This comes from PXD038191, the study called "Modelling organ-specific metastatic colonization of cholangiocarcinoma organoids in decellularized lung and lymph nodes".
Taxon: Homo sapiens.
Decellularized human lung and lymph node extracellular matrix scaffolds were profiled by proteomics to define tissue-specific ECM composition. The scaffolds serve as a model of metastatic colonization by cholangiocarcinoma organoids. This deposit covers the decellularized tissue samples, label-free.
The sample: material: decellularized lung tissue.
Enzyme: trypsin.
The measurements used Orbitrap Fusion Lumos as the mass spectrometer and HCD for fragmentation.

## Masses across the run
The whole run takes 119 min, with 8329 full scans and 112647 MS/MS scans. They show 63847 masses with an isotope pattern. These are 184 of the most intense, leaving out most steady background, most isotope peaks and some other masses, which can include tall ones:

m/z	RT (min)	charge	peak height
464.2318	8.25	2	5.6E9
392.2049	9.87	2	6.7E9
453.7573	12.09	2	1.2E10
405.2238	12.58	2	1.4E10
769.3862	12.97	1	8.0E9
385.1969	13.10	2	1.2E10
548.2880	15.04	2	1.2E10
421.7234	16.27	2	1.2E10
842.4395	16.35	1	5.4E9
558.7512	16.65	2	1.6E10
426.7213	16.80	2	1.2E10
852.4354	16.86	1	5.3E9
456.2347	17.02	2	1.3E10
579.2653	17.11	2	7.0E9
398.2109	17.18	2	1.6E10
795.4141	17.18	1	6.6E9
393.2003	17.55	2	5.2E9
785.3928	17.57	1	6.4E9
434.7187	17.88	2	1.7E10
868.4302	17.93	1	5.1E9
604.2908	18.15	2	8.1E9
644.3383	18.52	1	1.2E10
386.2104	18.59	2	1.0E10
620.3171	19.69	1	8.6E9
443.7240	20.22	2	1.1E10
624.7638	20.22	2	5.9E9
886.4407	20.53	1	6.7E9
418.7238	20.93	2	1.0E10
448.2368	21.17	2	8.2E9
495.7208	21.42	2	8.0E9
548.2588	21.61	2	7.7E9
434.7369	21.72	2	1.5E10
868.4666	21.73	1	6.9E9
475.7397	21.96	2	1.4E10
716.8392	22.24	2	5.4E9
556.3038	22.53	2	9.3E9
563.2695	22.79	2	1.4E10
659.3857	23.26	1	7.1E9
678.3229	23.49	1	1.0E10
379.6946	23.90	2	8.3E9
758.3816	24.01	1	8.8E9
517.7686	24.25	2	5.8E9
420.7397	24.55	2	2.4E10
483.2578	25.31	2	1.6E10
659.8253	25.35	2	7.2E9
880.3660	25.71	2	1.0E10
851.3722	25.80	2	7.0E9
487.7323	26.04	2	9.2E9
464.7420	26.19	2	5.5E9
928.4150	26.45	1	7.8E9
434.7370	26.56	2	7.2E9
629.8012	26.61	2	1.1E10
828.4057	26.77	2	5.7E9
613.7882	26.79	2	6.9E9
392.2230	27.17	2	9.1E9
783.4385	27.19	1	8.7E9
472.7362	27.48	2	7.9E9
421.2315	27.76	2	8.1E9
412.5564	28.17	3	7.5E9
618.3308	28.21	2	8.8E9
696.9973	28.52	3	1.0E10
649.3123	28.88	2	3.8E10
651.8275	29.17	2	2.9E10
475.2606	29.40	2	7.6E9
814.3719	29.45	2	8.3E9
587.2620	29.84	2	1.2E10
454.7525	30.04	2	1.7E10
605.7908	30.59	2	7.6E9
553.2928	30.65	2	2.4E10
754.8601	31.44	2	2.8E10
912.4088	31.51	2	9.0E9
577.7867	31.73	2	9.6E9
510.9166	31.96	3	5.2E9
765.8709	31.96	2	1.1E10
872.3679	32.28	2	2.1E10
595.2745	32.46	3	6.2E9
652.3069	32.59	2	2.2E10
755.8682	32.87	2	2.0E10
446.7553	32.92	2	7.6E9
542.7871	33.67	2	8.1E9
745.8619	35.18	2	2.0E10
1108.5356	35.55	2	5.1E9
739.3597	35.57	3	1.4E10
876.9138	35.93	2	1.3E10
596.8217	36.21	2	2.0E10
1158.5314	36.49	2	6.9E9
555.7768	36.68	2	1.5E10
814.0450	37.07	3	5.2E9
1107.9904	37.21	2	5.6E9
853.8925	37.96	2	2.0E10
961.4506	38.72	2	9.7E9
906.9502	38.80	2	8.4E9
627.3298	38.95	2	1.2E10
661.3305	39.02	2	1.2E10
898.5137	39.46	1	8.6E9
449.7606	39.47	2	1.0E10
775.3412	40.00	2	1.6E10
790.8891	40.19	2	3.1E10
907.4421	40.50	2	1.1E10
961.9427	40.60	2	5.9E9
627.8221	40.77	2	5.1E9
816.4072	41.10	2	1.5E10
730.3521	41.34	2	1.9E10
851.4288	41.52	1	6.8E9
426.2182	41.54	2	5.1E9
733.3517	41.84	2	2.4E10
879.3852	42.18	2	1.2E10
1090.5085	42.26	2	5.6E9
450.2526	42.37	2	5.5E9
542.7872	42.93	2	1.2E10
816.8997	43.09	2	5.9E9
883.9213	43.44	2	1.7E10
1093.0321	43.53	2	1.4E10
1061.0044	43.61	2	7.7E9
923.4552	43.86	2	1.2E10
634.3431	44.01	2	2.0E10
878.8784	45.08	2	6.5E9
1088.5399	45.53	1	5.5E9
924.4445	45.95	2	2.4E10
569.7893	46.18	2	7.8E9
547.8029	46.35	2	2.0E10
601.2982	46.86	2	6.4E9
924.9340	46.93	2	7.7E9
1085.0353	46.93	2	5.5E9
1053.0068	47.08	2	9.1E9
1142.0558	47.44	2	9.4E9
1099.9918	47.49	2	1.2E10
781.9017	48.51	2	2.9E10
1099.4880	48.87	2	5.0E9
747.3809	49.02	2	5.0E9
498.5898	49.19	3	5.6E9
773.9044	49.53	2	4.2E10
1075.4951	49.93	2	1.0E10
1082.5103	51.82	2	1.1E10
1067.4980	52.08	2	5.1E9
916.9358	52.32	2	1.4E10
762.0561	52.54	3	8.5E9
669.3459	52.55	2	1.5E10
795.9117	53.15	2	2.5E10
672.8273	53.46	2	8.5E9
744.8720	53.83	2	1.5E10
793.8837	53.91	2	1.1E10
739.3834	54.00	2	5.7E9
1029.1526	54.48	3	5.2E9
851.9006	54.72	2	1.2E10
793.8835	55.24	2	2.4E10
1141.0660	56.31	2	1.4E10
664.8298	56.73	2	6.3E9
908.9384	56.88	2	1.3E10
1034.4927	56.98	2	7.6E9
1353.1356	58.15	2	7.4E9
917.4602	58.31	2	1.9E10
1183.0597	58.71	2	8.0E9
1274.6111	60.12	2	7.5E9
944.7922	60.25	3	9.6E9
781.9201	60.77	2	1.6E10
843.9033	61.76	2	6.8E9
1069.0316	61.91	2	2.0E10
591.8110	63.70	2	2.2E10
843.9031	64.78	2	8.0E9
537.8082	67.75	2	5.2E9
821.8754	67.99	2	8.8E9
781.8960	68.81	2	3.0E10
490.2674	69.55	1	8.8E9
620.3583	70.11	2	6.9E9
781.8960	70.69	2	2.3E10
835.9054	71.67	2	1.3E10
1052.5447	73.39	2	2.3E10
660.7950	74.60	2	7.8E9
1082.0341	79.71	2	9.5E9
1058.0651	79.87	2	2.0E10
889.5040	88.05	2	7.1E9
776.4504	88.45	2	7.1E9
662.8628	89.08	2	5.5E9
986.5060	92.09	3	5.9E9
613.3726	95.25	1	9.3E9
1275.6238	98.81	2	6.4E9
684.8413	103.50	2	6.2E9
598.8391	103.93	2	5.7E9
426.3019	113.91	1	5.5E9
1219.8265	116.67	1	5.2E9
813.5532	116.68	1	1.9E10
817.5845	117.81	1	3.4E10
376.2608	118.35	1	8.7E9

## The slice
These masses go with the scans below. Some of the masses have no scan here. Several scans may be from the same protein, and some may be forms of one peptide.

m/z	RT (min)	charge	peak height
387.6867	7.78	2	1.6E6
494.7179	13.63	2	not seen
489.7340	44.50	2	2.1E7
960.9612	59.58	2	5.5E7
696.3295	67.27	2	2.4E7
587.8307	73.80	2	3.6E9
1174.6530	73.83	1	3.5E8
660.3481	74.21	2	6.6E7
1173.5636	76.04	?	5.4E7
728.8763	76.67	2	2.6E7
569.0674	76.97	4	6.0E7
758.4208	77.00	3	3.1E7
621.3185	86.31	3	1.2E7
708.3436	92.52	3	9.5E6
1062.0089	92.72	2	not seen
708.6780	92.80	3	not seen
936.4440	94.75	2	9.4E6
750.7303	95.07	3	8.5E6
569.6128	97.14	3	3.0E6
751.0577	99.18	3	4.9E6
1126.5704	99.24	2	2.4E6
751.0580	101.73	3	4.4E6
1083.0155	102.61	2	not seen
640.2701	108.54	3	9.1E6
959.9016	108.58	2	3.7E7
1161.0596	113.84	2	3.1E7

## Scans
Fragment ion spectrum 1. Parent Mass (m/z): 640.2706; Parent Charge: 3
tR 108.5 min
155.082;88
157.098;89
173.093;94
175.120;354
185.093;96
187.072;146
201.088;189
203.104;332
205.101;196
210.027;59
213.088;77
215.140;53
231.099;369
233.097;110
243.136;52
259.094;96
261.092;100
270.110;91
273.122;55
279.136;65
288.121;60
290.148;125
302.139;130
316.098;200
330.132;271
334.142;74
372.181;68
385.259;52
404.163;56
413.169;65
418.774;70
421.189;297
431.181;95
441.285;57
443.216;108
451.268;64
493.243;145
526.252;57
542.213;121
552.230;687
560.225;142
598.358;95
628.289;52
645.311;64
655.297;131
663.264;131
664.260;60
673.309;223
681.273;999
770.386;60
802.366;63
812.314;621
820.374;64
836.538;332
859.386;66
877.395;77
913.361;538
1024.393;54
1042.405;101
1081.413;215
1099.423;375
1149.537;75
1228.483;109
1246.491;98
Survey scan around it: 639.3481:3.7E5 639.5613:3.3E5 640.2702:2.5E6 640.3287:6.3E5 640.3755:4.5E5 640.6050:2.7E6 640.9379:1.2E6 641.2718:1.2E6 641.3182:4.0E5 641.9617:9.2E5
Marked peaks:
- 175.12: y1
- 290.15: y2
- 421.19: y3
- 552.23: y4
- 681.27: y5
- 812.31: y6
- 913.36: y7
- 1042.41: y8
- 1099.42: y9
- 1246.49: y10
- 231.10: b2
- 302.14: b3
- 431.18: b4
- 560.23: b5
- 673.31: b6
- 820.37: b7
- 877.40: b8
- 273.12: y2-NH3
- 404.16: y3-NH3
- 663.26: y5-H2O
- 1024.39: y8-H2O
- 1081.41: y9-H2O
- 1228.48: y10-H2O
- 213.09: b2-H2O
- 413.17: b4-H2O
- 542.21: b5-H2O
- 655.30: b6-H2O
- 802.37: b7-H2O
- 859.39: b8-H2O
- 203.10: a2
- 645.31: a6
- 173.09: int. EA-CO
- 187.07: int. GE
- 201.09: int. EA
- 205.10: int. TM-CO
- 215.14: int. EL-CO
- 233.10: int. TM
- 243.14: int. EL
- 259.09: int. EE
- 261.09: int. ME
- 270.11: int. GET-H2O
- 288.12: int. GET
- 330.13: int. EAE
- 334.14: int. FGE
- 372.18: int. EEL
- 443.22: int. AEEL
Call: TEAEELFGETMEMMDR - 99%
Source protein: Laminin subunit beta-3 (LAMB3, Q13751)

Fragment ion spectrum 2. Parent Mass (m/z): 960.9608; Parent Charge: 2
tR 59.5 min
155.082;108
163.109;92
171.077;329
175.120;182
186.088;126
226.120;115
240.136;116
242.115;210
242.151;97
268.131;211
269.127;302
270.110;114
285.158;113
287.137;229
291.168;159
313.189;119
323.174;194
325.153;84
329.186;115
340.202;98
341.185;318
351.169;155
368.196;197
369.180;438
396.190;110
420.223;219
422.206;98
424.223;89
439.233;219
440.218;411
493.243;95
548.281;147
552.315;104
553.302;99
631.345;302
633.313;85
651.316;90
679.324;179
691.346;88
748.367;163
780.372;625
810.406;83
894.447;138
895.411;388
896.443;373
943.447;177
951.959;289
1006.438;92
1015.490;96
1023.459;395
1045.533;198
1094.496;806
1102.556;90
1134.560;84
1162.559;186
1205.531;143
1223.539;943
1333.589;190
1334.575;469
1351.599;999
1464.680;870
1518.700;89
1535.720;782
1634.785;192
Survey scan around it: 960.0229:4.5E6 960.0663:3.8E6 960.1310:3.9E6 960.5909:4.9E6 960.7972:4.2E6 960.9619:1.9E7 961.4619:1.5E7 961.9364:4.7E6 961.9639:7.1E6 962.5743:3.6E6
Marked peaks:
- 175.12: y1
- 420.22: y4
- 548.28: y5
- 679.32: y6
- 780.37: y7
- 1023.46: y9
- 1094.50: y10
- 1223.54: y11
- 1351.60: y12
- 1464.68: y13
- 1535.72: y14
- 1634.79: y15
- 186.09: b2
- 287.14: b3
- 1006.44: y9-NH3
- 1205.53: y11-H2O
- 1333.59: y12-H2O
- 1334.58: y12-NH3
- 1518.70: y14-NH3
- 269.13: b3-H2O
- 270.11: b3-NH3
- 368.20: b4-H2O
- 369.18: b4-NH3
- 439.23: b5-H2O
- 440.22: b5-NH3
- 552.32: b6-H2O
- 553.30: b6-NH3
- 810.41: b8-NH3
- 951.96: precursor-H2O^2+
- 242.15: int. LQ
- 313.19: int. ALQ
- 329.19: int. GTVA
Call: QGTVALQEAQDTMQGTSR - 99%
Source protein: Laminin subunit beta-3 (LAMB3, Q13751)

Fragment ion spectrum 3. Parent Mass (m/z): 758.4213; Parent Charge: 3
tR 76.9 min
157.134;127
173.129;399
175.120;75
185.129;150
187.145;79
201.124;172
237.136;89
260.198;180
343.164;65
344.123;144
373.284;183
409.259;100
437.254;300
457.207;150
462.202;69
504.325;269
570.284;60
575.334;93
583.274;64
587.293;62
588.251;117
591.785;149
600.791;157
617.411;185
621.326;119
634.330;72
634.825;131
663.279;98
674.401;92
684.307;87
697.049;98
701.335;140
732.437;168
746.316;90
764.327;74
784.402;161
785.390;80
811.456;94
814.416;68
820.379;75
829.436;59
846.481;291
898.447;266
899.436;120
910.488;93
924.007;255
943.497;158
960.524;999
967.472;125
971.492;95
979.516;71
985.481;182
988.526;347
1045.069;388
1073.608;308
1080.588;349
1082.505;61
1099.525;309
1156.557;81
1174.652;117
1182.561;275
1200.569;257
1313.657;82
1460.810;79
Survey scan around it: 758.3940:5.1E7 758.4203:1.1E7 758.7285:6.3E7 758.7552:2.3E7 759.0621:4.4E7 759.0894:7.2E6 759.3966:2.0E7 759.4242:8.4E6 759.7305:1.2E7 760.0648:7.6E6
Marked peaks:
- 175.12: y1
- 575.33: y4
- 674.40: y5
- 811.46: y6
- 1460.81: y12
- 924.01: y15^2+
- 988.53: y16^2+
- 1045.07: y17^2+
- 697.05: y17^3+
- 1080.59: y18^2+
- 185.13: b2
- 979.52: y16-H2O^2+
- 157.13: a2
Call: IALETERPPQVEVHVWTIR - 99%
Source protein: Chordin-like protein 1 (CHRDL1, Q9BU40)

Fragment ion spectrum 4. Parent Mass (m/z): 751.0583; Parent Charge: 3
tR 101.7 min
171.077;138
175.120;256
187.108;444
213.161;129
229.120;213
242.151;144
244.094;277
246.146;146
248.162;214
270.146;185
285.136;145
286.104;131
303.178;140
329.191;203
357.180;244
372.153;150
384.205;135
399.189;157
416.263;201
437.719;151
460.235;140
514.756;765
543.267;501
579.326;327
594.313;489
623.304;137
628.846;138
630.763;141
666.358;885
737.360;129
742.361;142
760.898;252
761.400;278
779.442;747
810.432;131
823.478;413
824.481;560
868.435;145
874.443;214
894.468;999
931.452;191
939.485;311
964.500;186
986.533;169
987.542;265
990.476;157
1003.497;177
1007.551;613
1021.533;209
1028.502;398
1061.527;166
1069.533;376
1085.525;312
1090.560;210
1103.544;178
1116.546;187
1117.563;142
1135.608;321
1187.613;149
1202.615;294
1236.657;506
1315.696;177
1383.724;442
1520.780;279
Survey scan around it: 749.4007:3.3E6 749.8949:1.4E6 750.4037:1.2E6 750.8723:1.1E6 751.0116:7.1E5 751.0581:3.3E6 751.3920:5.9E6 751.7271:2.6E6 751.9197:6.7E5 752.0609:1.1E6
Marked peaks:
- 175.12: y1
- 303.18: y2
- 416.26: y3
- 579.33: y4
- 666.36: y5
- 779.44: y6
- 894.47: y7
- 1007.55: y8
- 1135.61: y9
- 1236.66: y10
- 1383.72: y11
- 1520.78: y12
- 760.90: y12^2+
- 810.43: y13^2+
- 1069.53: y17^2+
- 229.12: b2
- 357.18: b3
- 868.44: b7
- 1116.55: b9
- 939.49: y15-NH3^2+
- 1003.50: y16-NH3^2+
- 242.15: int. QL
- 244.09: int. N[+0.9840]Q
- 285.14: int. HF
- 372.15: int. N[+0.9840]QQ
- 384.21: int. FVH
- 761.40: y12^2+ isotope
Call: LN[+0.9840]QQFVHFTQLDLSYLQR - 98%
Source protein: Alpha-1,3-mannosyl-glycoprotein 2-beta-N-acetylglucosaminyltransferase (MGAT1, P26572)

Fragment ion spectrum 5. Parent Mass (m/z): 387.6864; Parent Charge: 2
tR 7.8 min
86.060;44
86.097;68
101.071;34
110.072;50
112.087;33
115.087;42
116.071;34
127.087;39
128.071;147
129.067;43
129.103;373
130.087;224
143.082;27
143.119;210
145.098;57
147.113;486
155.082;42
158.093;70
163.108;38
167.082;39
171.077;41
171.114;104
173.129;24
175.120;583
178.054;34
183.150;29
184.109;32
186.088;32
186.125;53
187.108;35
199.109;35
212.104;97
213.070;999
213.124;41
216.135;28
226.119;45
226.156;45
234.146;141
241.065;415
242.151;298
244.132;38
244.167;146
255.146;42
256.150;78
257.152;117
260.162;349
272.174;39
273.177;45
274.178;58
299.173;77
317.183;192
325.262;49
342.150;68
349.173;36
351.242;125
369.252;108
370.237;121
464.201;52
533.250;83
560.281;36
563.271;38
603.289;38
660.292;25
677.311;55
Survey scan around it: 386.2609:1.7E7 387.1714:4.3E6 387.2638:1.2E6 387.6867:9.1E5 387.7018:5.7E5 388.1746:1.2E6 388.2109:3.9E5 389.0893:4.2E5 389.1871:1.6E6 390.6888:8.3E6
Marked peaks:
- 147.11: y1
- 234.15: y2
- 349.17: y3
- 464.20: y4
- 563.27: y5
- 677.31: y6
- 212.10: b2
- 129.10: y1-H2O
- 130.09: y1-NH3
- 216.14: y2-H2O
- 660.29: y6-NH3
- 184.11: a2
Call: PNVDDSK - 99%
Source protein: Peroxiredoxin-2 (PRDX2, P32119)

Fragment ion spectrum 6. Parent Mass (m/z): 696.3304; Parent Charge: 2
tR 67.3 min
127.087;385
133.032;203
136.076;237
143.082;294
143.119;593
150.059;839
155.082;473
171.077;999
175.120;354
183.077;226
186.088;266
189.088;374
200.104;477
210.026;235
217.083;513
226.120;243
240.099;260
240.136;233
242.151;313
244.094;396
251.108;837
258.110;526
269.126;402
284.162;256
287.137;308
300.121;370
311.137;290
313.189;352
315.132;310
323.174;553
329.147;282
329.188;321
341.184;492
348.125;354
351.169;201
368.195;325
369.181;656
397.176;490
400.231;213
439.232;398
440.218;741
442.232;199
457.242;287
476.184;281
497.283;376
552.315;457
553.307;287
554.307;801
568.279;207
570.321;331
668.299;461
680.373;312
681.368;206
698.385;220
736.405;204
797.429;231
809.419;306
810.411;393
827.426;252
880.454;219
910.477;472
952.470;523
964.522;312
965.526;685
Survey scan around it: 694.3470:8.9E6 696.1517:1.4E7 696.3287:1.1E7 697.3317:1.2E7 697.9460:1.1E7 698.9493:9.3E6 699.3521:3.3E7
Relative to scan 2, the neutral mass is about 529.26 Da lighter. Shared peaks include that scan's b2 and b3. Shifted by that mass: that scan's y6 to 150.06 (y1 here), y7 to 251.11 (y2 here).
Marked peaks:
- 150.06: y1
- 251.11: y2
- 186.09: b2
- 287.14: b3
- 457.24: b5
- 570.32: b6
- 698.39: b7
- 827.43: b8
- 348.13: y3-H2O
- 476.18: y4-H2O
- 269.13: b3-H2O
- 368.20: b4-H2O
- 369.18: b4-NH3
- 439.23: b5-H2O
- 440.22: b5-NH3
- 552.32: b6-H2O
- 680.37: b7-H2O
- 809.42: b8-H2O
- 810.41: b8-NH3
- 880.45: b9-H2O
- 311.14: int. QEA-H2O
- 313.19: int. ALQ
- 315.13: int. AQD
- 329.15: int. QEA
- 442.23: int. ALQE
Call: QGTVALQEAQDTM - 99%
Source protein: Laminin subunit beta-3 (LAMB3, Q13751)

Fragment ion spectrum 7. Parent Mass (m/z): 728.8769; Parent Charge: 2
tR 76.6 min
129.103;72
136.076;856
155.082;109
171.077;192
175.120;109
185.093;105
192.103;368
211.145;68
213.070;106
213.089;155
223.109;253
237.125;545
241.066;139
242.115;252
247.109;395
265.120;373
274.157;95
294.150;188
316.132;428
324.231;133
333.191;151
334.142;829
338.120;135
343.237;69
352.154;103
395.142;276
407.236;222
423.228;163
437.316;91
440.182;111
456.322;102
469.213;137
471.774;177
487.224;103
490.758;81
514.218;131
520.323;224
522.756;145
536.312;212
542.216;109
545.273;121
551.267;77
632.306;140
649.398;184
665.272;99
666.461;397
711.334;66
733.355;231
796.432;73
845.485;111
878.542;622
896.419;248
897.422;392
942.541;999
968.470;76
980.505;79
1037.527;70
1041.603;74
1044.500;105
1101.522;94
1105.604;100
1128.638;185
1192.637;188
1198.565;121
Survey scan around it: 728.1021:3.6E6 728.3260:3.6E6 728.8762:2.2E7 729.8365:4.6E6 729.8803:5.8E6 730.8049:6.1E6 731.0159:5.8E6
Marked peaks:
- 294.15: y2
- 407.24: y3
- 520.32: y4
- 845.49: y7
- 942.54: y8
- 471.77: y8^2+
- 1105.60: y9
- 1192.64: y10
- 265.12: b2
- 352.15: b3
- 129.10: y1-H2O
- 343.24: y3-CH4SO
- 456.32: y4-CH4SO
- 666.46: y6-CH4SO
- 878.54: y8-CH4SO
- 1041.60: y9-CH4SO
- 1128.64: y10-CH4SO
- 247.11: b2-H2O
- 334.14: b3-H2O
- 237.13: a2
- 324.23: int. PIL
- 423.23: int. PDPI
- 437.32: int. PILL
- 536.31: int. PDPIL
- 649.40: int. PDPILL
- 136.08: immonium Y
Call: YTSYPDPILLM[+15.9949]K - 99%
Source protein: Tumor necrosis factor ligand superfamily member 10 (TNFSF10, P50591)

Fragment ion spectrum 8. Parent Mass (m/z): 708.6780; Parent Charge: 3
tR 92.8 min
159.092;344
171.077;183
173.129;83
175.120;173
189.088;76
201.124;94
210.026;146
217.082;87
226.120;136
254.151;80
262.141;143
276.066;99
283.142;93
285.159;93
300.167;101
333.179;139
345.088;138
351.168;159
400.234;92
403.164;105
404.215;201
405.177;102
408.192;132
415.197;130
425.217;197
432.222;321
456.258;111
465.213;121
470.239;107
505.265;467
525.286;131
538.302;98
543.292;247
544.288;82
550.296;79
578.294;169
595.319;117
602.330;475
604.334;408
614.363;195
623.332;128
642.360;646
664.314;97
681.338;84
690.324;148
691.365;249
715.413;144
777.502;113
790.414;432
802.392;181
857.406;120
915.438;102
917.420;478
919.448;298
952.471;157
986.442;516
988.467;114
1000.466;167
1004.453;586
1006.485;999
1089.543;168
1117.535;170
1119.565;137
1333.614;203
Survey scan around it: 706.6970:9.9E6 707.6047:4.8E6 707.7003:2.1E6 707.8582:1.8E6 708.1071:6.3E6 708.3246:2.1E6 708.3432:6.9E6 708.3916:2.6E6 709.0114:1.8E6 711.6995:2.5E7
Marked peaks:
- 262.14: y2
- 333.18: y3
- 404.22: y4
- 505.27: y5
- 604.33: y6
- 790.41: y7
- 1006.49: y9
- 1119.57: y10
- 456.26: b4
- 543.29: b5
- 642.36: b6
- 802.39: b7
- 917.42: b8
- 1004.45: b9
- 1117.54: b10
- 1333.61: b12
- 525.29: b5-H2O
- 986.44: b9-H2O
- 614.36: a6
- 1089.54: a10
- 173.13: int. LS-CO
- 189.09: int. SE-CO
- 201.12: int. LS
- 217.08: int. SE
- 276.07: int. C[+57.0215]D
- 403.16: int. SEW
- 415.20: int. EWV
- 159.09: immonium W
Call: RGELSVC[+57.0215]DSISEWVTAADK as its M+1 isotope - 99%
Source protein: Neurotrophic factor BDNF precursor form (BDNF, P23560)

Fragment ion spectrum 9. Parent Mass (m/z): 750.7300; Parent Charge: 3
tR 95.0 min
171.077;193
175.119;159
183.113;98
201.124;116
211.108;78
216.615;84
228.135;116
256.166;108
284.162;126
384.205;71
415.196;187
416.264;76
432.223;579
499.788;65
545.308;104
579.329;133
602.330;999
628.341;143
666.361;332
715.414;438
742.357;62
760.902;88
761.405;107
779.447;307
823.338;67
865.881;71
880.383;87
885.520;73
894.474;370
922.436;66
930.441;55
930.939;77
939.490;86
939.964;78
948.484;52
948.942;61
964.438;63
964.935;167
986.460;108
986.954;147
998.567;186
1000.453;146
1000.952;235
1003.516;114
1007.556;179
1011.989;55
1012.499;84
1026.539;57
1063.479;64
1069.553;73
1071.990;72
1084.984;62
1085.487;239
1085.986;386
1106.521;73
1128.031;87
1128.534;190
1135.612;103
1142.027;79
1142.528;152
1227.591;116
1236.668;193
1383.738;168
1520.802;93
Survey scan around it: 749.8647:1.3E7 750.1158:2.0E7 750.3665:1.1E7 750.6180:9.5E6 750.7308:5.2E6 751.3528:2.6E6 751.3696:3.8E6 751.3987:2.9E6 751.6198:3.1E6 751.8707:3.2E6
Relative to scan 4, this peptide measures about 0.98 Da lighter. The peaks in common include that scan's y6, y7, y8, y9, y10, y11, y12 and y12^2+. Shifted by that mass: scan 4's b2 to 228.14.
Marked peaks:
- 175.12: y1
- 416.26: y3
- 579.33: y4
- 666.36: y5
- 779.45: y6
- 894.47: y7
- 1007.56: y8
- 1135.61: y9
- 1236.67: y10
- 1383.74: y11
- 1520.80: y12
- 760.90: y12^2+
- 228.14: b2
- 939.49: y15-NH3^2+
- 1003.52: y16-NH3^2+
- 211.11: b2-NH3
- 384.21: int. FVH
- 761.41: y12^2+ isotope
Call: LNQQFVHFTQLDLSYLQR - 99%
Source protein: Alpha-1,3-mannosyl-glycoprotein 2-beta-N-acetylglucosaminyltransferase (MGAT1, P26572)

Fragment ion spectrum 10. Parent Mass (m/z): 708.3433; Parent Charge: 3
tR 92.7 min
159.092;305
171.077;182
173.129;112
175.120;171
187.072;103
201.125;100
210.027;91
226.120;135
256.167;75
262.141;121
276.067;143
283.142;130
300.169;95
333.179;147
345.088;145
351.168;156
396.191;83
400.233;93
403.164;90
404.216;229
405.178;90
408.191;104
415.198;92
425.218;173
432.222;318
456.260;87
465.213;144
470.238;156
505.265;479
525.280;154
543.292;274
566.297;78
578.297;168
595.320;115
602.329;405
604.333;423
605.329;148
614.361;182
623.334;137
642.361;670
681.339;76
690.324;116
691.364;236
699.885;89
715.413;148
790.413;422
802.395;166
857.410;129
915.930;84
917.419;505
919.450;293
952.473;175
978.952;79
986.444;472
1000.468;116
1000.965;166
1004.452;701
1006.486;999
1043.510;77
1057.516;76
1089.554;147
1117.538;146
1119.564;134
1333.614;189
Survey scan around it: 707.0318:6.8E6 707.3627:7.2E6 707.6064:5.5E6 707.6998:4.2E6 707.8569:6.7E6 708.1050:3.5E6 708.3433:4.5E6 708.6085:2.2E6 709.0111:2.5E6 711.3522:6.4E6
Marked peaks:
- 262.14: y2
- 333.18: y3
- 404.22: y4
- 505.27: y5
- 604.33: y6
- 790.41: y7
- 919.45: y8
- 1006.49: y9
- 456.26: b4
- 543.29: b5
- 642.36: b6
- 802.40: b7
- 917.42: b8
- 1004.45: b9
- 1117.54: b10
- 1333.61: b12
- 525.28: b5-H2O
- 986.44: b9-H2O
- 614.36: a6
- 173.13: int. LS-CO
- 187.07: int. GE
- 201.13: int. LS
- 276.07: int. C[+57.0215]D
- 403.16: int. SEW
- 415.20: int. EWV
- 159.09: immonium W
Call: RGELSVC[+57.0215]DSISEWVTAADK - 99%
Source protein: Neurotrophic factor BDNF precursor form (BDNF, P23560)

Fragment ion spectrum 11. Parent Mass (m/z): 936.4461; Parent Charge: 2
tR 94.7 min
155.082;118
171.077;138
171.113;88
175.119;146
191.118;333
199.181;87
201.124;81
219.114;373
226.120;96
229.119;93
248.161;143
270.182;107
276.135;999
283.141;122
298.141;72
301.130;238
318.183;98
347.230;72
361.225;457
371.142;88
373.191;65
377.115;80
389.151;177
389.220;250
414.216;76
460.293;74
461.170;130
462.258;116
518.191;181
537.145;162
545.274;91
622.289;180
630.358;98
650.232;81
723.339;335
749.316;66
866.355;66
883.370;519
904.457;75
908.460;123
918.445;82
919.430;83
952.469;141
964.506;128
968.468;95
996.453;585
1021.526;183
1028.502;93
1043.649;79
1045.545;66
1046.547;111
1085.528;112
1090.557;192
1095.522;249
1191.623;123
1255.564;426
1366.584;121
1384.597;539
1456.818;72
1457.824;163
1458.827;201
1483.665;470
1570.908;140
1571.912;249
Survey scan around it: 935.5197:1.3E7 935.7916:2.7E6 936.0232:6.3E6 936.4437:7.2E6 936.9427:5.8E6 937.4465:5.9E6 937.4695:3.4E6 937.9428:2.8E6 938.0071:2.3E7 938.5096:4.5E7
Marked peaks:
- 248.16: y2
- 347.23: y3
- 462.26: y4
- 622.29: y5
- 723.34: y6
- 883.37: y7
- 996.45: y8
- 1095.52: y9
- 1255.56: y10
- 1384.60: y11
- 1483.67: y12
- 219.11: b2
- 276.14: b3
- 389.22: b4
- 1366.58: y11-H2O
- 191.12: a2
- 361.23: a4
- 171.11: int. GI
- 201.12: int. VT
- 229.12: int. VE
- 270.18: int. GIV
- 318.18: int. FGI
- 371.14: int. VEC[+57.0215]-H2O
- 373.19: int. C[+57.0215]VL
- 377.12: int. TC[+57.0215]N[+0.9840]
- 389.15: int. VEC[+57.0215]
- 537.15: int. C[+57.0215]TC[+57.0215]N[+0.9840]
Call: AFGIVEC[+57.0215]VLC[+57.0215]TC[+57.0215]N[+0.9840]VTK - 99%
Source protein: Chordin-like protein 1 (CHRDL1, Q9BU40)

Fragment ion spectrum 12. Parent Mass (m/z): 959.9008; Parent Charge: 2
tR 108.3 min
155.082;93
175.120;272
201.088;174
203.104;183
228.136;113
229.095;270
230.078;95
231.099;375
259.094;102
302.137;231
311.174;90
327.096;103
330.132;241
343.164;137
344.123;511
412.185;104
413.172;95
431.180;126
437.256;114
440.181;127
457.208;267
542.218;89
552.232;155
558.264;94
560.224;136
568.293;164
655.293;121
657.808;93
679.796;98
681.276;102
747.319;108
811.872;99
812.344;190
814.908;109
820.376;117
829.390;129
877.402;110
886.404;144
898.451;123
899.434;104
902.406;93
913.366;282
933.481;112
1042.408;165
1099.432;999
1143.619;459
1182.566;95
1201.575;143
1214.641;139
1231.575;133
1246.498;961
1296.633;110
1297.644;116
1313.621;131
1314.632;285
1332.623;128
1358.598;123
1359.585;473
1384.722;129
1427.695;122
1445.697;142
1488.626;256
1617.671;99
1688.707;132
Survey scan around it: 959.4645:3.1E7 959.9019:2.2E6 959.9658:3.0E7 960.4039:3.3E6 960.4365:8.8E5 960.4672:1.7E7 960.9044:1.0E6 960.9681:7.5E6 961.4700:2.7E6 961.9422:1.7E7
The same neutral mass as scan 1, at another charge and at about the same time. Recurring here: that scan's b8, y1, y4, y5, y7, y8, y9 and y10.
Marked peaks:
- 175.12: y1
- 552.23: y4
- 681.28: y5
- 913.37: y7
- 1042.41: y8
- 1099.43: y9
- 1246.50: y10
- 1359.59: y11
- 1488.63: y12
- 1617.67: y13
- 1688.71: y14
- 231.10: b2
- 302.14: b3
- 431.18: b4
- 560.22: b5
- 820.38: b7
- 877.40: b8
- 413.17: b4-H2O
- 542.22: b5-H2O
- 655.29: b6-H2O
- 203.10: a2
- 201.09: int. EA
- 259.09: int. EE
- 330.13: int. EAE
Call: TEAEELFGETMEMMDR - 99%
Source protein: Laminin subunit beta-3 (LAMB3, Q13751)

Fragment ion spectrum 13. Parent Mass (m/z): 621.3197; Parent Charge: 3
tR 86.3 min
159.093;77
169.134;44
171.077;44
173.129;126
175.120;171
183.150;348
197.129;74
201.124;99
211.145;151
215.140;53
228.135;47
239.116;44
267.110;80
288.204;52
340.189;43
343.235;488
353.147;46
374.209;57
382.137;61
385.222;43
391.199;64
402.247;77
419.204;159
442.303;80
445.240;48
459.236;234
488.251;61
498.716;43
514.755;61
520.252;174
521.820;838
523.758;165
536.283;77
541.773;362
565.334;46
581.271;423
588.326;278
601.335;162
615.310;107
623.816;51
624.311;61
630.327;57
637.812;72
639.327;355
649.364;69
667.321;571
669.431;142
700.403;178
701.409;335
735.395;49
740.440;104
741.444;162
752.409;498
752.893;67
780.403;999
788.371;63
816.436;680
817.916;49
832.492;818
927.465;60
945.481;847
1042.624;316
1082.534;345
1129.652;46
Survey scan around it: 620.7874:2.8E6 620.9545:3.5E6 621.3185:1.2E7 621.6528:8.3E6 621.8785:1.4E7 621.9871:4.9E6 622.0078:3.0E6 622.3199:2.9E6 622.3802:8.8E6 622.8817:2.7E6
Marked peaks:
- 175.12: y1
- 288.20: y2
- 402.25: y3
- 588.33: y4
- 701.41: y5
- 816.44: y6
- 945.48: y7
- 1082.53: y8
- 541.77: y8^2+
- 419.20: b3
- 520.25: b4
- 667.32: b5
- 780.40: b6
- 459.24: b7^2+
- 523.76: b8^2+
- 581.27: b9^2+
- 637.81: b10^2+
- 385.22: y3-NH3
- 927.47: y7-H2O
- 514.76: b8-H2O^2+
- 639.33: a5
- 752.41: a6
- 615.31: precursor-H2O^3+
- 228.14: int. NI
- 239.12: int. HE-CO
- 267.11: int. HE
- 382.14: int. HED
- 159.09: immonium W
Call: RFN[+0.9840]TFIHEDIWNIR - 90%
Source protein: Ribonuclease 4 (RNASE4, P34096)

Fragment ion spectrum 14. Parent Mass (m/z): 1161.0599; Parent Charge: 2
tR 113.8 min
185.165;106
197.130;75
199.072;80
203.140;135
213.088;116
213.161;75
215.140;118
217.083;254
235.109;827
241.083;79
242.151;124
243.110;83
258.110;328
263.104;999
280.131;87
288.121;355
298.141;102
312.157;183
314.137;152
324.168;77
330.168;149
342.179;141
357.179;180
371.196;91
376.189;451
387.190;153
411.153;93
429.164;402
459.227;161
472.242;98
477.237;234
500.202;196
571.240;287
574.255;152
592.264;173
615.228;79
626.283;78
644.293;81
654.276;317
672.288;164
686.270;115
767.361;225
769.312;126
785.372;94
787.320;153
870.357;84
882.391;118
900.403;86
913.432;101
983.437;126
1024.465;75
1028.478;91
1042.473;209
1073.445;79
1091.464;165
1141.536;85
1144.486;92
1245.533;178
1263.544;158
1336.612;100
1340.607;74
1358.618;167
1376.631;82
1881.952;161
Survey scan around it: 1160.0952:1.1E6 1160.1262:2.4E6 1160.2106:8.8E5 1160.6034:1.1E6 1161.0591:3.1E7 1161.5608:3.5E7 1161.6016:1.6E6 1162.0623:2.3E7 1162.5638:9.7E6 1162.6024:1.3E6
Marked peaks:
- 203.14: y2
- 263.10: b2
- 376.19: b3
- 477.24: b4
- 592.26: b5
- 1091.46: b10
- 1263.54: b12
- 1376.63: b13
- 459.23: b4-H2O
- 574.26: b5-H2O
- 1073.45: b10-H2O
- 1144.49: b11-H2O
- 1245.53: b12-H2O
- 1358.62: b13-H2O
- 235.11: a2
- 258.11: int. DAA
- 288.12: int. TDA
- 312.16: int. LTD-H2O
- 314.14: int. TDP
- 330.17: int. LTD
- 357.18: int. QEV
- 371.20: int. IQE
- 387.19: int. VSEA
- 429.16: int. TDPD
- 472.24: int. TIQE
- 500.20: int. PDTDA
- 571.24: int. PDTDAA
Call: DFLTDPDTDAATIQEVSEAVLA - 90%
Source protein: Laminin subunit beta-3 (LAMB3, Q13751)

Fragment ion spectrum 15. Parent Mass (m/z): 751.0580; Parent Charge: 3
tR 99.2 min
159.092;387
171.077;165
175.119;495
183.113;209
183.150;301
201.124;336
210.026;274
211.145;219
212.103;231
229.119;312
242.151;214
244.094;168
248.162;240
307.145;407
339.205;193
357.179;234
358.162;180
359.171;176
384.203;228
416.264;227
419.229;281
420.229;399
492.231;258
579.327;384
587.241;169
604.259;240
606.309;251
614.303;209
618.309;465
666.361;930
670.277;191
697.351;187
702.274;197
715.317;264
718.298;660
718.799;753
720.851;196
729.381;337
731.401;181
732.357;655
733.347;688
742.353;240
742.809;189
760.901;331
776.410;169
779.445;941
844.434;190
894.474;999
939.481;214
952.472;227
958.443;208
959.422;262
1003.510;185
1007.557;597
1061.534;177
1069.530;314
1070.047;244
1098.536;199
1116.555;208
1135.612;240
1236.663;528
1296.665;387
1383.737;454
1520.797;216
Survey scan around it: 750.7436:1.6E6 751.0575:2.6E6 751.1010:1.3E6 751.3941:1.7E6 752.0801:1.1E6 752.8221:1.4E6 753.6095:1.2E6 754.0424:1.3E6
The same precursor as scan 4, but 3 min earlier. Recurring here: scan 4's y6, y7, y8, y9, y10, y11, y12 and y12^2+.
Marked peaks:
- 175.12: y1
- 416.26: y3
- 579.33: y4
- 666.36: y5
- 779.45: y6
- 894.47: y7
- 1007.56: y8
- 1135.61: y9
- 1236.66: y10
- 1383.74: y11
- 1520.80: y12
- 760.90: y12^2+
- 229.12: b2
- 357.18: b3
- 1116.56: b9
- 939.48: y15-NH3^2+
- 1003.51: y16-NH3^2+
- 614.30: b5-H2O
- 1098.54: b9-H2O
- 201.12: a2
- 242.15: int. QL
- 244.09: int. N[+0.9840]Q
- 384.20: int. FVH
Call: LN[+0.9840]QQFVHFTQLDLSYLQR - 98%
Source protein: Alpha-1,3-mannosyl-glycoprotein 2-beta-N-acetylglucosaminyltransferase (MGAT1, P26572)

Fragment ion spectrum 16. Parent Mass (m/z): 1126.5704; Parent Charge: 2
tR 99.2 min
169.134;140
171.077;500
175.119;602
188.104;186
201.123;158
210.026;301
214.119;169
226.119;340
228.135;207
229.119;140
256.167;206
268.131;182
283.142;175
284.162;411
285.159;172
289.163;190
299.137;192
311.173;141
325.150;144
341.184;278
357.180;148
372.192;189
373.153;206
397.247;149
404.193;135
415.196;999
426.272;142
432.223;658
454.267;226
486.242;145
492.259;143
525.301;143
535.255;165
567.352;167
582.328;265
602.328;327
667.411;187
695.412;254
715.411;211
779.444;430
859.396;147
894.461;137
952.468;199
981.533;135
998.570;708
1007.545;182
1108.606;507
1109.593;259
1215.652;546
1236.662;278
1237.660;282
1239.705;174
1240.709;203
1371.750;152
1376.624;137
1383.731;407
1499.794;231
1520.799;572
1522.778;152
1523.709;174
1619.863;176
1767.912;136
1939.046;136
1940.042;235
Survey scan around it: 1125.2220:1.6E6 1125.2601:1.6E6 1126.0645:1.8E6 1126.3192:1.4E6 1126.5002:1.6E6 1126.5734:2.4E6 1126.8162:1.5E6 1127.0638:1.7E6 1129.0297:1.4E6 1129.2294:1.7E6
Against scan 4, the neutral mass is about 0.97 Da heavier. The peaks in common include scan 4's b3, y1, y6, y7, y8, y10, y11 and y12.
Marked peaks:
- 175.12: y1
- 779.44: y6
- 894.46: y7
- 1007.55: y8
- 1236.66: y10
- 1383.73: y11
- 1520.80: y12
- 1619.86: y13
- 229.12: b2
- 357.18: b3
- 201.12: a2
- 1237.66: y10 isotope
Call: LN[+0.9840]QQ[+0.9840]FVHFTQLDLSYLQR - 80%; alternatively LNQ[+0.9840]Q[+0.9840]FVHFTQLDLSYLQR - 15%
Positional isomers that this scan does not fully resolve.
Source protein: Alpha-1,3-mannosyl-glycoprotein 2-beta-N-acetylglucosaminyltransferase (MGAT1, P26572)

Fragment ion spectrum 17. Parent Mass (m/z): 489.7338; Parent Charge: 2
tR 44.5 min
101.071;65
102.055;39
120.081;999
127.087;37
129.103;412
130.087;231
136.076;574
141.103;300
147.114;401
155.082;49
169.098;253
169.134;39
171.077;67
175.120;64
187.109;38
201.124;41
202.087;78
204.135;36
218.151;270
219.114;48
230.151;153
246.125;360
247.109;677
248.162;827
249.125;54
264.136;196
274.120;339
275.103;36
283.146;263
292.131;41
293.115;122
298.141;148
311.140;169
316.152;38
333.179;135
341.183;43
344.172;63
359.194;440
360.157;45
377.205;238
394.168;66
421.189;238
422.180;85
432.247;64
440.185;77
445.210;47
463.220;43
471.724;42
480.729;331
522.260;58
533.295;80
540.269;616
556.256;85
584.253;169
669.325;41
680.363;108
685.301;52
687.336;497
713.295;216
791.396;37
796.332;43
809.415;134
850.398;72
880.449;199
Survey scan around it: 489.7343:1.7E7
Marked peaks:
- 147.11: y1
- 248.16: y2
- 377.21: y3
- 540.27: y4
- 687.34: y5
- 344.17: y5^2+
- 850.40: y6
- 292.13: b2
- 129.10: y1-H2O
- 130.09: y1-NH3
- 230.15: y2-H2O
- 359.19: y3-H2O
- 522.26: y4-H2O
- 669.33: y5-H2O
- 274.12: b2-H2O
- 275.10: b2-NH3
- 421.19: b3-H2O
- 584.25: b4-H2O
- 713.30: b5-H2O
- 101.07: a1
- 264.14: a2
- 480.73: precursor-H2O^2+
- 283.15: int. YF-CO
- 293.12: int. YE
- 311.14: int. YF
- 440.19: int. FYE
- 102.06: immonium E
- 120.08: immonium F
- 136.08: immonium Y
Call: QYFYETK - 99%
Source protein: Neurotrophic factor BDNF precursor form (BDNF, P23560)

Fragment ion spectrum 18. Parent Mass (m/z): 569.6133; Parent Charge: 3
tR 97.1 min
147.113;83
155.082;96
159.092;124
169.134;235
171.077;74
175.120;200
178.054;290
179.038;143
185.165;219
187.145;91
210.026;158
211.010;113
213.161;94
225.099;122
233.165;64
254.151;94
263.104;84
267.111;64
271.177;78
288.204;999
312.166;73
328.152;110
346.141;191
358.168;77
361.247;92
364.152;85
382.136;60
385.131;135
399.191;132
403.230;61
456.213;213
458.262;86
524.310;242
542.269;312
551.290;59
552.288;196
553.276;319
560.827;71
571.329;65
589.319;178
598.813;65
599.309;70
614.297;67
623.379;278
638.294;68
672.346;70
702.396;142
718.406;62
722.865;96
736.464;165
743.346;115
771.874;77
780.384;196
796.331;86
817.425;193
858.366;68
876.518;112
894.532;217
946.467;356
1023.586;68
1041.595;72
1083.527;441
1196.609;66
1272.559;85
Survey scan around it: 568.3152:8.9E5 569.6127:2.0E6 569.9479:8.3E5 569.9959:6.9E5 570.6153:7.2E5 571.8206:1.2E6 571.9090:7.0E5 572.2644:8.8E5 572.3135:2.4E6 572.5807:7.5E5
Marked peaks:
- 175.12: y1
- 288.20: y2
- 403.23: y3
- 589.32: y4
- 702.40: y5
- 817.43: y6
- 946.47: y7
- 1083.53: y8
- 542.27: y8^2+
- 1196.61: y9
- 598.81: y9^2+
- 672.35: y10^2+
- 722.87: y11^2+
- 780.38: y12^2+
- 263.10: b2
- 364.15: b3
- 271.18: y2-NH3
- 771.87: y12-NH3^2+
- 346.14: b3-H2O
- 743.35: b6-H2O
- 267.11: int. HE
- 382.14: int. HED
- 159.09: immonium W
Call: FN[+0.9840]TFIHEDIWN[+0.9840]IR - 99%
Source protein: Ribonuclease 4 (RNASE4, P34096)

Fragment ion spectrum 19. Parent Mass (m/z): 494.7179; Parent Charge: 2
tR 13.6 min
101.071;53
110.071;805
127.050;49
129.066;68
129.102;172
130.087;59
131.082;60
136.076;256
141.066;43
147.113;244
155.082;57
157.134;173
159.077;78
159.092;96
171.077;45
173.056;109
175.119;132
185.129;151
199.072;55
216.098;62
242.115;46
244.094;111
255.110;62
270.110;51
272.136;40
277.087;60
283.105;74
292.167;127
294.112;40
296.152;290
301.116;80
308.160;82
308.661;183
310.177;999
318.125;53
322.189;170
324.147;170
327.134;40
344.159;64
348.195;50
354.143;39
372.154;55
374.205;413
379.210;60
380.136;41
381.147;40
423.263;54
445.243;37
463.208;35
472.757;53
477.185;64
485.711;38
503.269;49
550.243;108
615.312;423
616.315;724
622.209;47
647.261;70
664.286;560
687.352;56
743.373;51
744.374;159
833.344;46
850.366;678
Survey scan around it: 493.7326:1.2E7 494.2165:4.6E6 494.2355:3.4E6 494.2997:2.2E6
Marked peaks:
- 175.12: y1
- 463.21: y3
- 550.24: y4
- 664.29: y5
- 850.37: y6
- 324.15: b2
- 318.13: y2-NH3
- 647.26: y5-NH3
- 833.34: y6-NH3
- 296.15: a2
- 101.07: immonium Q
- 110.07: immonium H
- 159.09: immonium W
Call: HWNSQC[+57.0215]R as its M+1 isotope - 99%
Source protein: Neurotrophic factor BDNF precursor form (BDNF, P23560)

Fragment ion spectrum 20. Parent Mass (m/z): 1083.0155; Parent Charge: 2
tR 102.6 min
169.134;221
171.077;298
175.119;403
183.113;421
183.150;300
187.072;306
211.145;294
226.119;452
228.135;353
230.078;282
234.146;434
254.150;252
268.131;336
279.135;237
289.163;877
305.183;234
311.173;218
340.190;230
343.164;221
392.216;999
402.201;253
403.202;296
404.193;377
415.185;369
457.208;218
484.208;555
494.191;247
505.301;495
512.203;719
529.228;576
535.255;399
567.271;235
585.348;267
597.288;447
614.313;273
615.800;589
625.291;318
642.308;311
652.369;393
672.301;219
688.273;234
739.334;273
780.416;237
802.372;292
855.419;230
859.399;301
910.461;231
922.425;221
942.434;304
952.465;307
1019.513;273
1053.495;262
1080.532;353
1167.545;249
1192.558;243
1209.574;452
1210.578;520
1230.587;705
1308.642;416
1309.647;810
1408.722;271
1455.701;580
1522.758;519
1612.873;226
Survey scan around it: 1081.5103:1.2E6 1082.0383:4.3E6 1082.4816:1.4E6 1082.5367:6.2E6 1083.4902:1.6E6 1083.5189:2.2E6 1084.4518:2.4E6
Marked peaks:
- 234.15: y2
- 305.18: y3
- 392.22: y4
- 505.30: y5
- 652.37: y6
- 1080.53: y10
- 1209.57: y11
- 1308.64: y12
- 1522.76: y14
- 415.19: b4
- 529.23: b5
- 642.31: b6
- 1192.56: y11-NH3
- 512.20: b5-NH3
- 625.29: b6-NH3
- 739.33: b7-H2O
- 614.31: a6
- 343.16: int. DNI
- 1210.58: y11 isotope
- 1309.65: y12 isotope
Call: LGEDNIN[+0.9840]VVEGNEQFISASK as its M+1 isotope - 65%
Source protein: Serine protease 1 (PRSS1, P00760, Bos taurus), a common contaminant, if the peptide is right

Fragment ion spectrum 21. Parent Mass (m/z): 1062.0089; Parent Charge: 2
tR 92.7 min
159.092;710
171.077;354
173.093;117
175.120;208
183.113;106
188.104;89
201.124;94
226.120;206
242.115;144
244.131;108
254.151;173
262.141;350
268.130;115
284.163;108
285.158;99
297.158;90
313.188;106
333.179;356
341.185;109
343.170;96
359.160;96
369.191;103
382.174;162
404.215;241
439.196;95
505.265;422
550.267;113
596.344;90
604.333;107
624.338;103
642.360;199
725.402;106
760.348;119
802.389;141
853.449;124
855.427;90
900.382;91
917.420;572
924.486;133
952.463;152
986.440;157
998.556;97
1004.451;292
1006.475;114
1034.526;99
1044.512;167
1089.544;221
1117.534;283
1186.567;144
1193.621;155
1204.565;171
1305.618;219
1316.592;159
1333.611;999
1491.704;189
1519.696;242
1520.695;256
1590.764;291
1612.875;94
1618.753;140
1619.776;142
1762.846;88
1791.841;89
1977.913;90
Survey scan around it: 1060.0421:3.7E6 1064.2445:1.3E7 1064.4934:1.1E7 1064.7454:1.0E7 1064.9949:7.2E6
The same neutral mass as scan 10, in a different charge state and at about the same time. The peaks in common include that scan's b9, b10, b12, y2, y3, y4, y5 and y6.
Marked peaks:
- 262.14: y2
- 333.18: y3
- 404.22: y4
- 505.27: y5
- 604.33: y6
- 343.17: b3
- 642.36: b6
- 802.39: b7
- 917.42: b8
- 1004.45: b9
- 1117.53: b10
- 1204.57: b11
- 1333.61: b12
- 1519.70: b13
- 760.35: b13^2+
- 1618.75: b14
- 244.13: y2-H2O
- 1762.85: y16-H2O
- 900.38: b8-NH3
- 986.44: b9-H2O
- 550.27: b10-H2O^2+
- 1186.57: b11-H2O
- 1316.59: b12-NH3
- 1089.54: a10
- 1305.62: a12
- 1491.70: a13
- 1590.76: a14
- 173.09: int. TA
- 183.11: int. LS-H2O
- 201.12: int. LS
- 359.16: int. TAAD
- 159.09: immonium W
- 1520.70: b13 isotope
Call: RGELSVC[+57.0215]DSISEWVTAADK - 99%
Source protein: Neurotrophic factor BDNF precursor form (BDNF, P23560)

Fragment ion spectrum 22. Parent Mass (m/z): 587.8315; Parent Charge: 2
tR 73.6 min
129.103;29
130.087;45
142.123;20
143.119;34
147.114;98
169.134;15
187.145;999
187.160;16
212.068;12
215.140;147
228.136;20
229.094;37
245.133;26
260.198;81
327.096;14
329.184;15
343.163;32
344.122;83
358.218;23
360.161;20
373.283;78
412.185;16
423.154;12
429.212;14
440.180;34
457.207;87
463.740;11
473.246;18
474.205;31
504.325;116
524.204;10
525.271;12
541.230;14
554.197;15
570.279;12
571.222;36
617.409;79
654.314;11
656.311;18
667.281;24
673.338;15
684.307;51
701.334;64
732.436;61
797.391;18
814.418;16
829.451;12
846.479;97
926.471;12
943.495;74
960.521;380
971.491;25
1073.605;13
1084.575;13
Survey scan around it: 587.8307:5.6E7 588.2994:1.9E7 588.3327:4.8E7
Marked peaks:
- 147.11: y1
- 260.20: y2
- 373.28: y3
- 504.33: y4
- 617.41: y5
- 732.44: y6
- 846.48: y7
- 960.52: y8
- 1073.61: y9
- 215.14: b2
- 329.18: b3
- 129.10: y1-H2O
- 130.09: y1-NH3
- 829.45: y7-NH3
- 943.50: y8-NH3
- 541.23: b5-NH3
- 654.31: b6-NH3
- 187.15: a2
- 228.14: int. LN
- 229.09: int. NN
- 245.13: int. IM
- 343.16: int. NDI
- 344.12: int. NND
- 358.22: int. IML
- 360.16: int. DIM
- 457.21: int. LNND
- 473.25: int. DIML
- 474.21: int. NDIM
Call: TLNNDIMLIK - 99%
Source protein: Serine protease 1 (PRSS1, P00760, Bos taurus), a common contaminant

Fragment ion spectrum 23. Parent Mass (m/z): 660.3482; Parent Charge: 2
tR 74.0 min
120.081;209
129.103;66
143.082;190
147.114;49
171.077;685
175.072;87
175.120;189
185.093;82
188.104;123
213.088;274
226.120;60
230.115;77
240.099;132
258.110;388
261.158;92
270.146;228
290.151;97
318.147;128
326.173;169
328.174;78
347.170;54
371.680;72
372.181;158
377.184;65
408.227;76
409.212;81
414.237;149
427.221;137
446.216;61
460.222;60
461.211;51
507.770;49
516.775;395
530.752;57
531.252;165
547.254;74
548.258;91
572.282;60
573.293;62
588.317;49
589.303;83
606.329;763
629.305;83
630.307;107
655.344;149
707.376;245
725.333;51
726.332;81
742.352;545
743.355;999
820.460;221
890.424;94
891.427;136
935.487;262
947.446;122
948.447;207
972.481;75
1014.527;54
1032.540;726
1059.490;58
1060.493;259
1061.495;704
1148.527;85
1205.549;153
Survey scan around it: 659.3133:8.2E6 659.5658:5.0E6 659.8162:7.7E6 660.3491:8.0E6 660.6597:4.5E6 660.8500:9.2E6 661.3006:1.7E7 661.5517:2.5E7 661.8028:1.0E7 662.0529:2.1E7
Marked peaks:
- 147.11: y1
- 261.16: y2
- 408.23: y3
- 606.33: y5
- 707.38: y6
- 820.46: y7
- 935.49: y8
- 1032.54: y9
- 516.78: y9^2+
- 175.07: b2
- 129.10: y1-H2O
- 588.32: y5-H2O
- 589.30: y5-NH3
- 1014.53: y9-H2O
- 507.77: y9-H2O^2+
- 270.15: b3-H2O
- 326.17: int. LPD
- 427.22: int. PDLT
- 460.22: int. PTFN
- 120.08: immonium F
Call: SSLPDLTPTFNK - 99%
Source protein: Laminin subunit beta-3 (LAMB3, Q13751)

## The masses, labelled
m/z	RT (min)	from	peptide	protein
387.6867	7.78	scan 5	PNVDDSK	PRDX2
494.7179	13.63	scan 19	HWNSQC[+57.0215]R as its M+1 isotope	BDNF
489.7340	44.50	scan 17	QYFYETK	BDNF
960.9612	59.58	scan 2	QGTVALQEAQDTMQGTSR	LAMB3
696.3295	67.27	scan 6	QGTVALQEAQDTM	LAMB3
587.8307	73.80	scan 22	TLNNDIMLIK	PRSS1 of Bos taurus, a contaminant
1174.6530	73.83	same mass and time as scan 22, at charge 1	TLNNDIMLIK	PRSS1 of Bos taurus, a contaminant
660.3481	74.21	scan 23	SSLPDLTPTFNK	LAMB3
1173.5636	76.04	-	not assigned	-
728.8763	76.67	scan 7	YTSYPDPILLM[+15.9949]K	TNFSF10
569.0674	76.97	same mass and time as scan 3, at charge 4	IALETERPPQVEVHVWTIR	CHRDL1
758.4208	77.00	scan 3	IALETERPPQVEVHVWTIR	CHRDL1
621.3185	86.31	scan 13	RFN[+0.9840]TFIHEDIWNIR	RNASE4
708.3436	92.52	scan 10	RGELSVC[+57.0215]DSISEWVTAADK	BDNF
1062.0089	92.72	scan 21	RGELSVC[+57.0215]DSISEWVTAADK	BDNF
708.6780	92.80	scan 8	RGELSVC[+57.0215]DSISEWVTAADK as its M+1 isotope	BDNF
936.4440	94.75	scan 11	AFGIVEC[+57.0215]VLC[+57.0215]TC[+57.0215]N[+0.9840]VTK	CHRDL1
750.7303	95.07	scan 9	LNQQFVHFTQLDLSYLQR	MGAT1
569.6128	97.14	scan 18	FN[+0.9840]TFIHEDIWN[+0.9840]IR	RNASE4
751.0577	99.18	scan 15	LN[+0.9840]QQFVHFTQLDLSYLQR	MGAT1
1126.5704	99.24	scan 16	LN[+0.9840]QQ[+0.9840]FVHFTQLDLSYLQR (site uncertain)	MGAT1
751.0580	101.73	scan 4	LN[+0.9840]QQFVHFTQLDLSYLQR	MGAT1
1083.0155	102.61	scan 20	LGEDNIN[+0.9840]VVEGNEQFISASK as its M+1 isotope (uncertain)	PRSS1 of Bos taurus, a contaminant, if the peptide is right
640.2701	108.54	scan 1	TEAEELFGETMEMMDR	LAMB3
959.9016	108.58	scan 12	TEAEELFGETMEMMDR	LAMB3
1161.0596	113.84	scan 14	DFLTDPDTDAATIQEVSEAVLA	LAMB3

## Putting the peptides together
- Scans 1, 2, 6, 12, 14 and 23: 5 peptides of Laminin subunit beta-3 (LAMB3, Q13751). These scans cover residues 775-786, 897-918, 989-1006 and 1110-1125 of its 1172 residues.
- Scans 3 and 11: 2 peptides of Chordin-like protein 1 (CHRDL1, Q9BU40). These scans cover residues 279-294 and 364-382 of its 456 residues.
- Scans 8, 10, 17, 19 and 21: 3 peptides of Neurotrophic factor BDNF precursor form (BDNF, P23560). These scans cover residues 135-153, 179-185 and 203-209 of its 247 residues.
- Scans 13 and 18: 2 peptides of Ribonuclease 4 (RNASE4, P34096). These scans cover residues 69-82 of its 147 residues.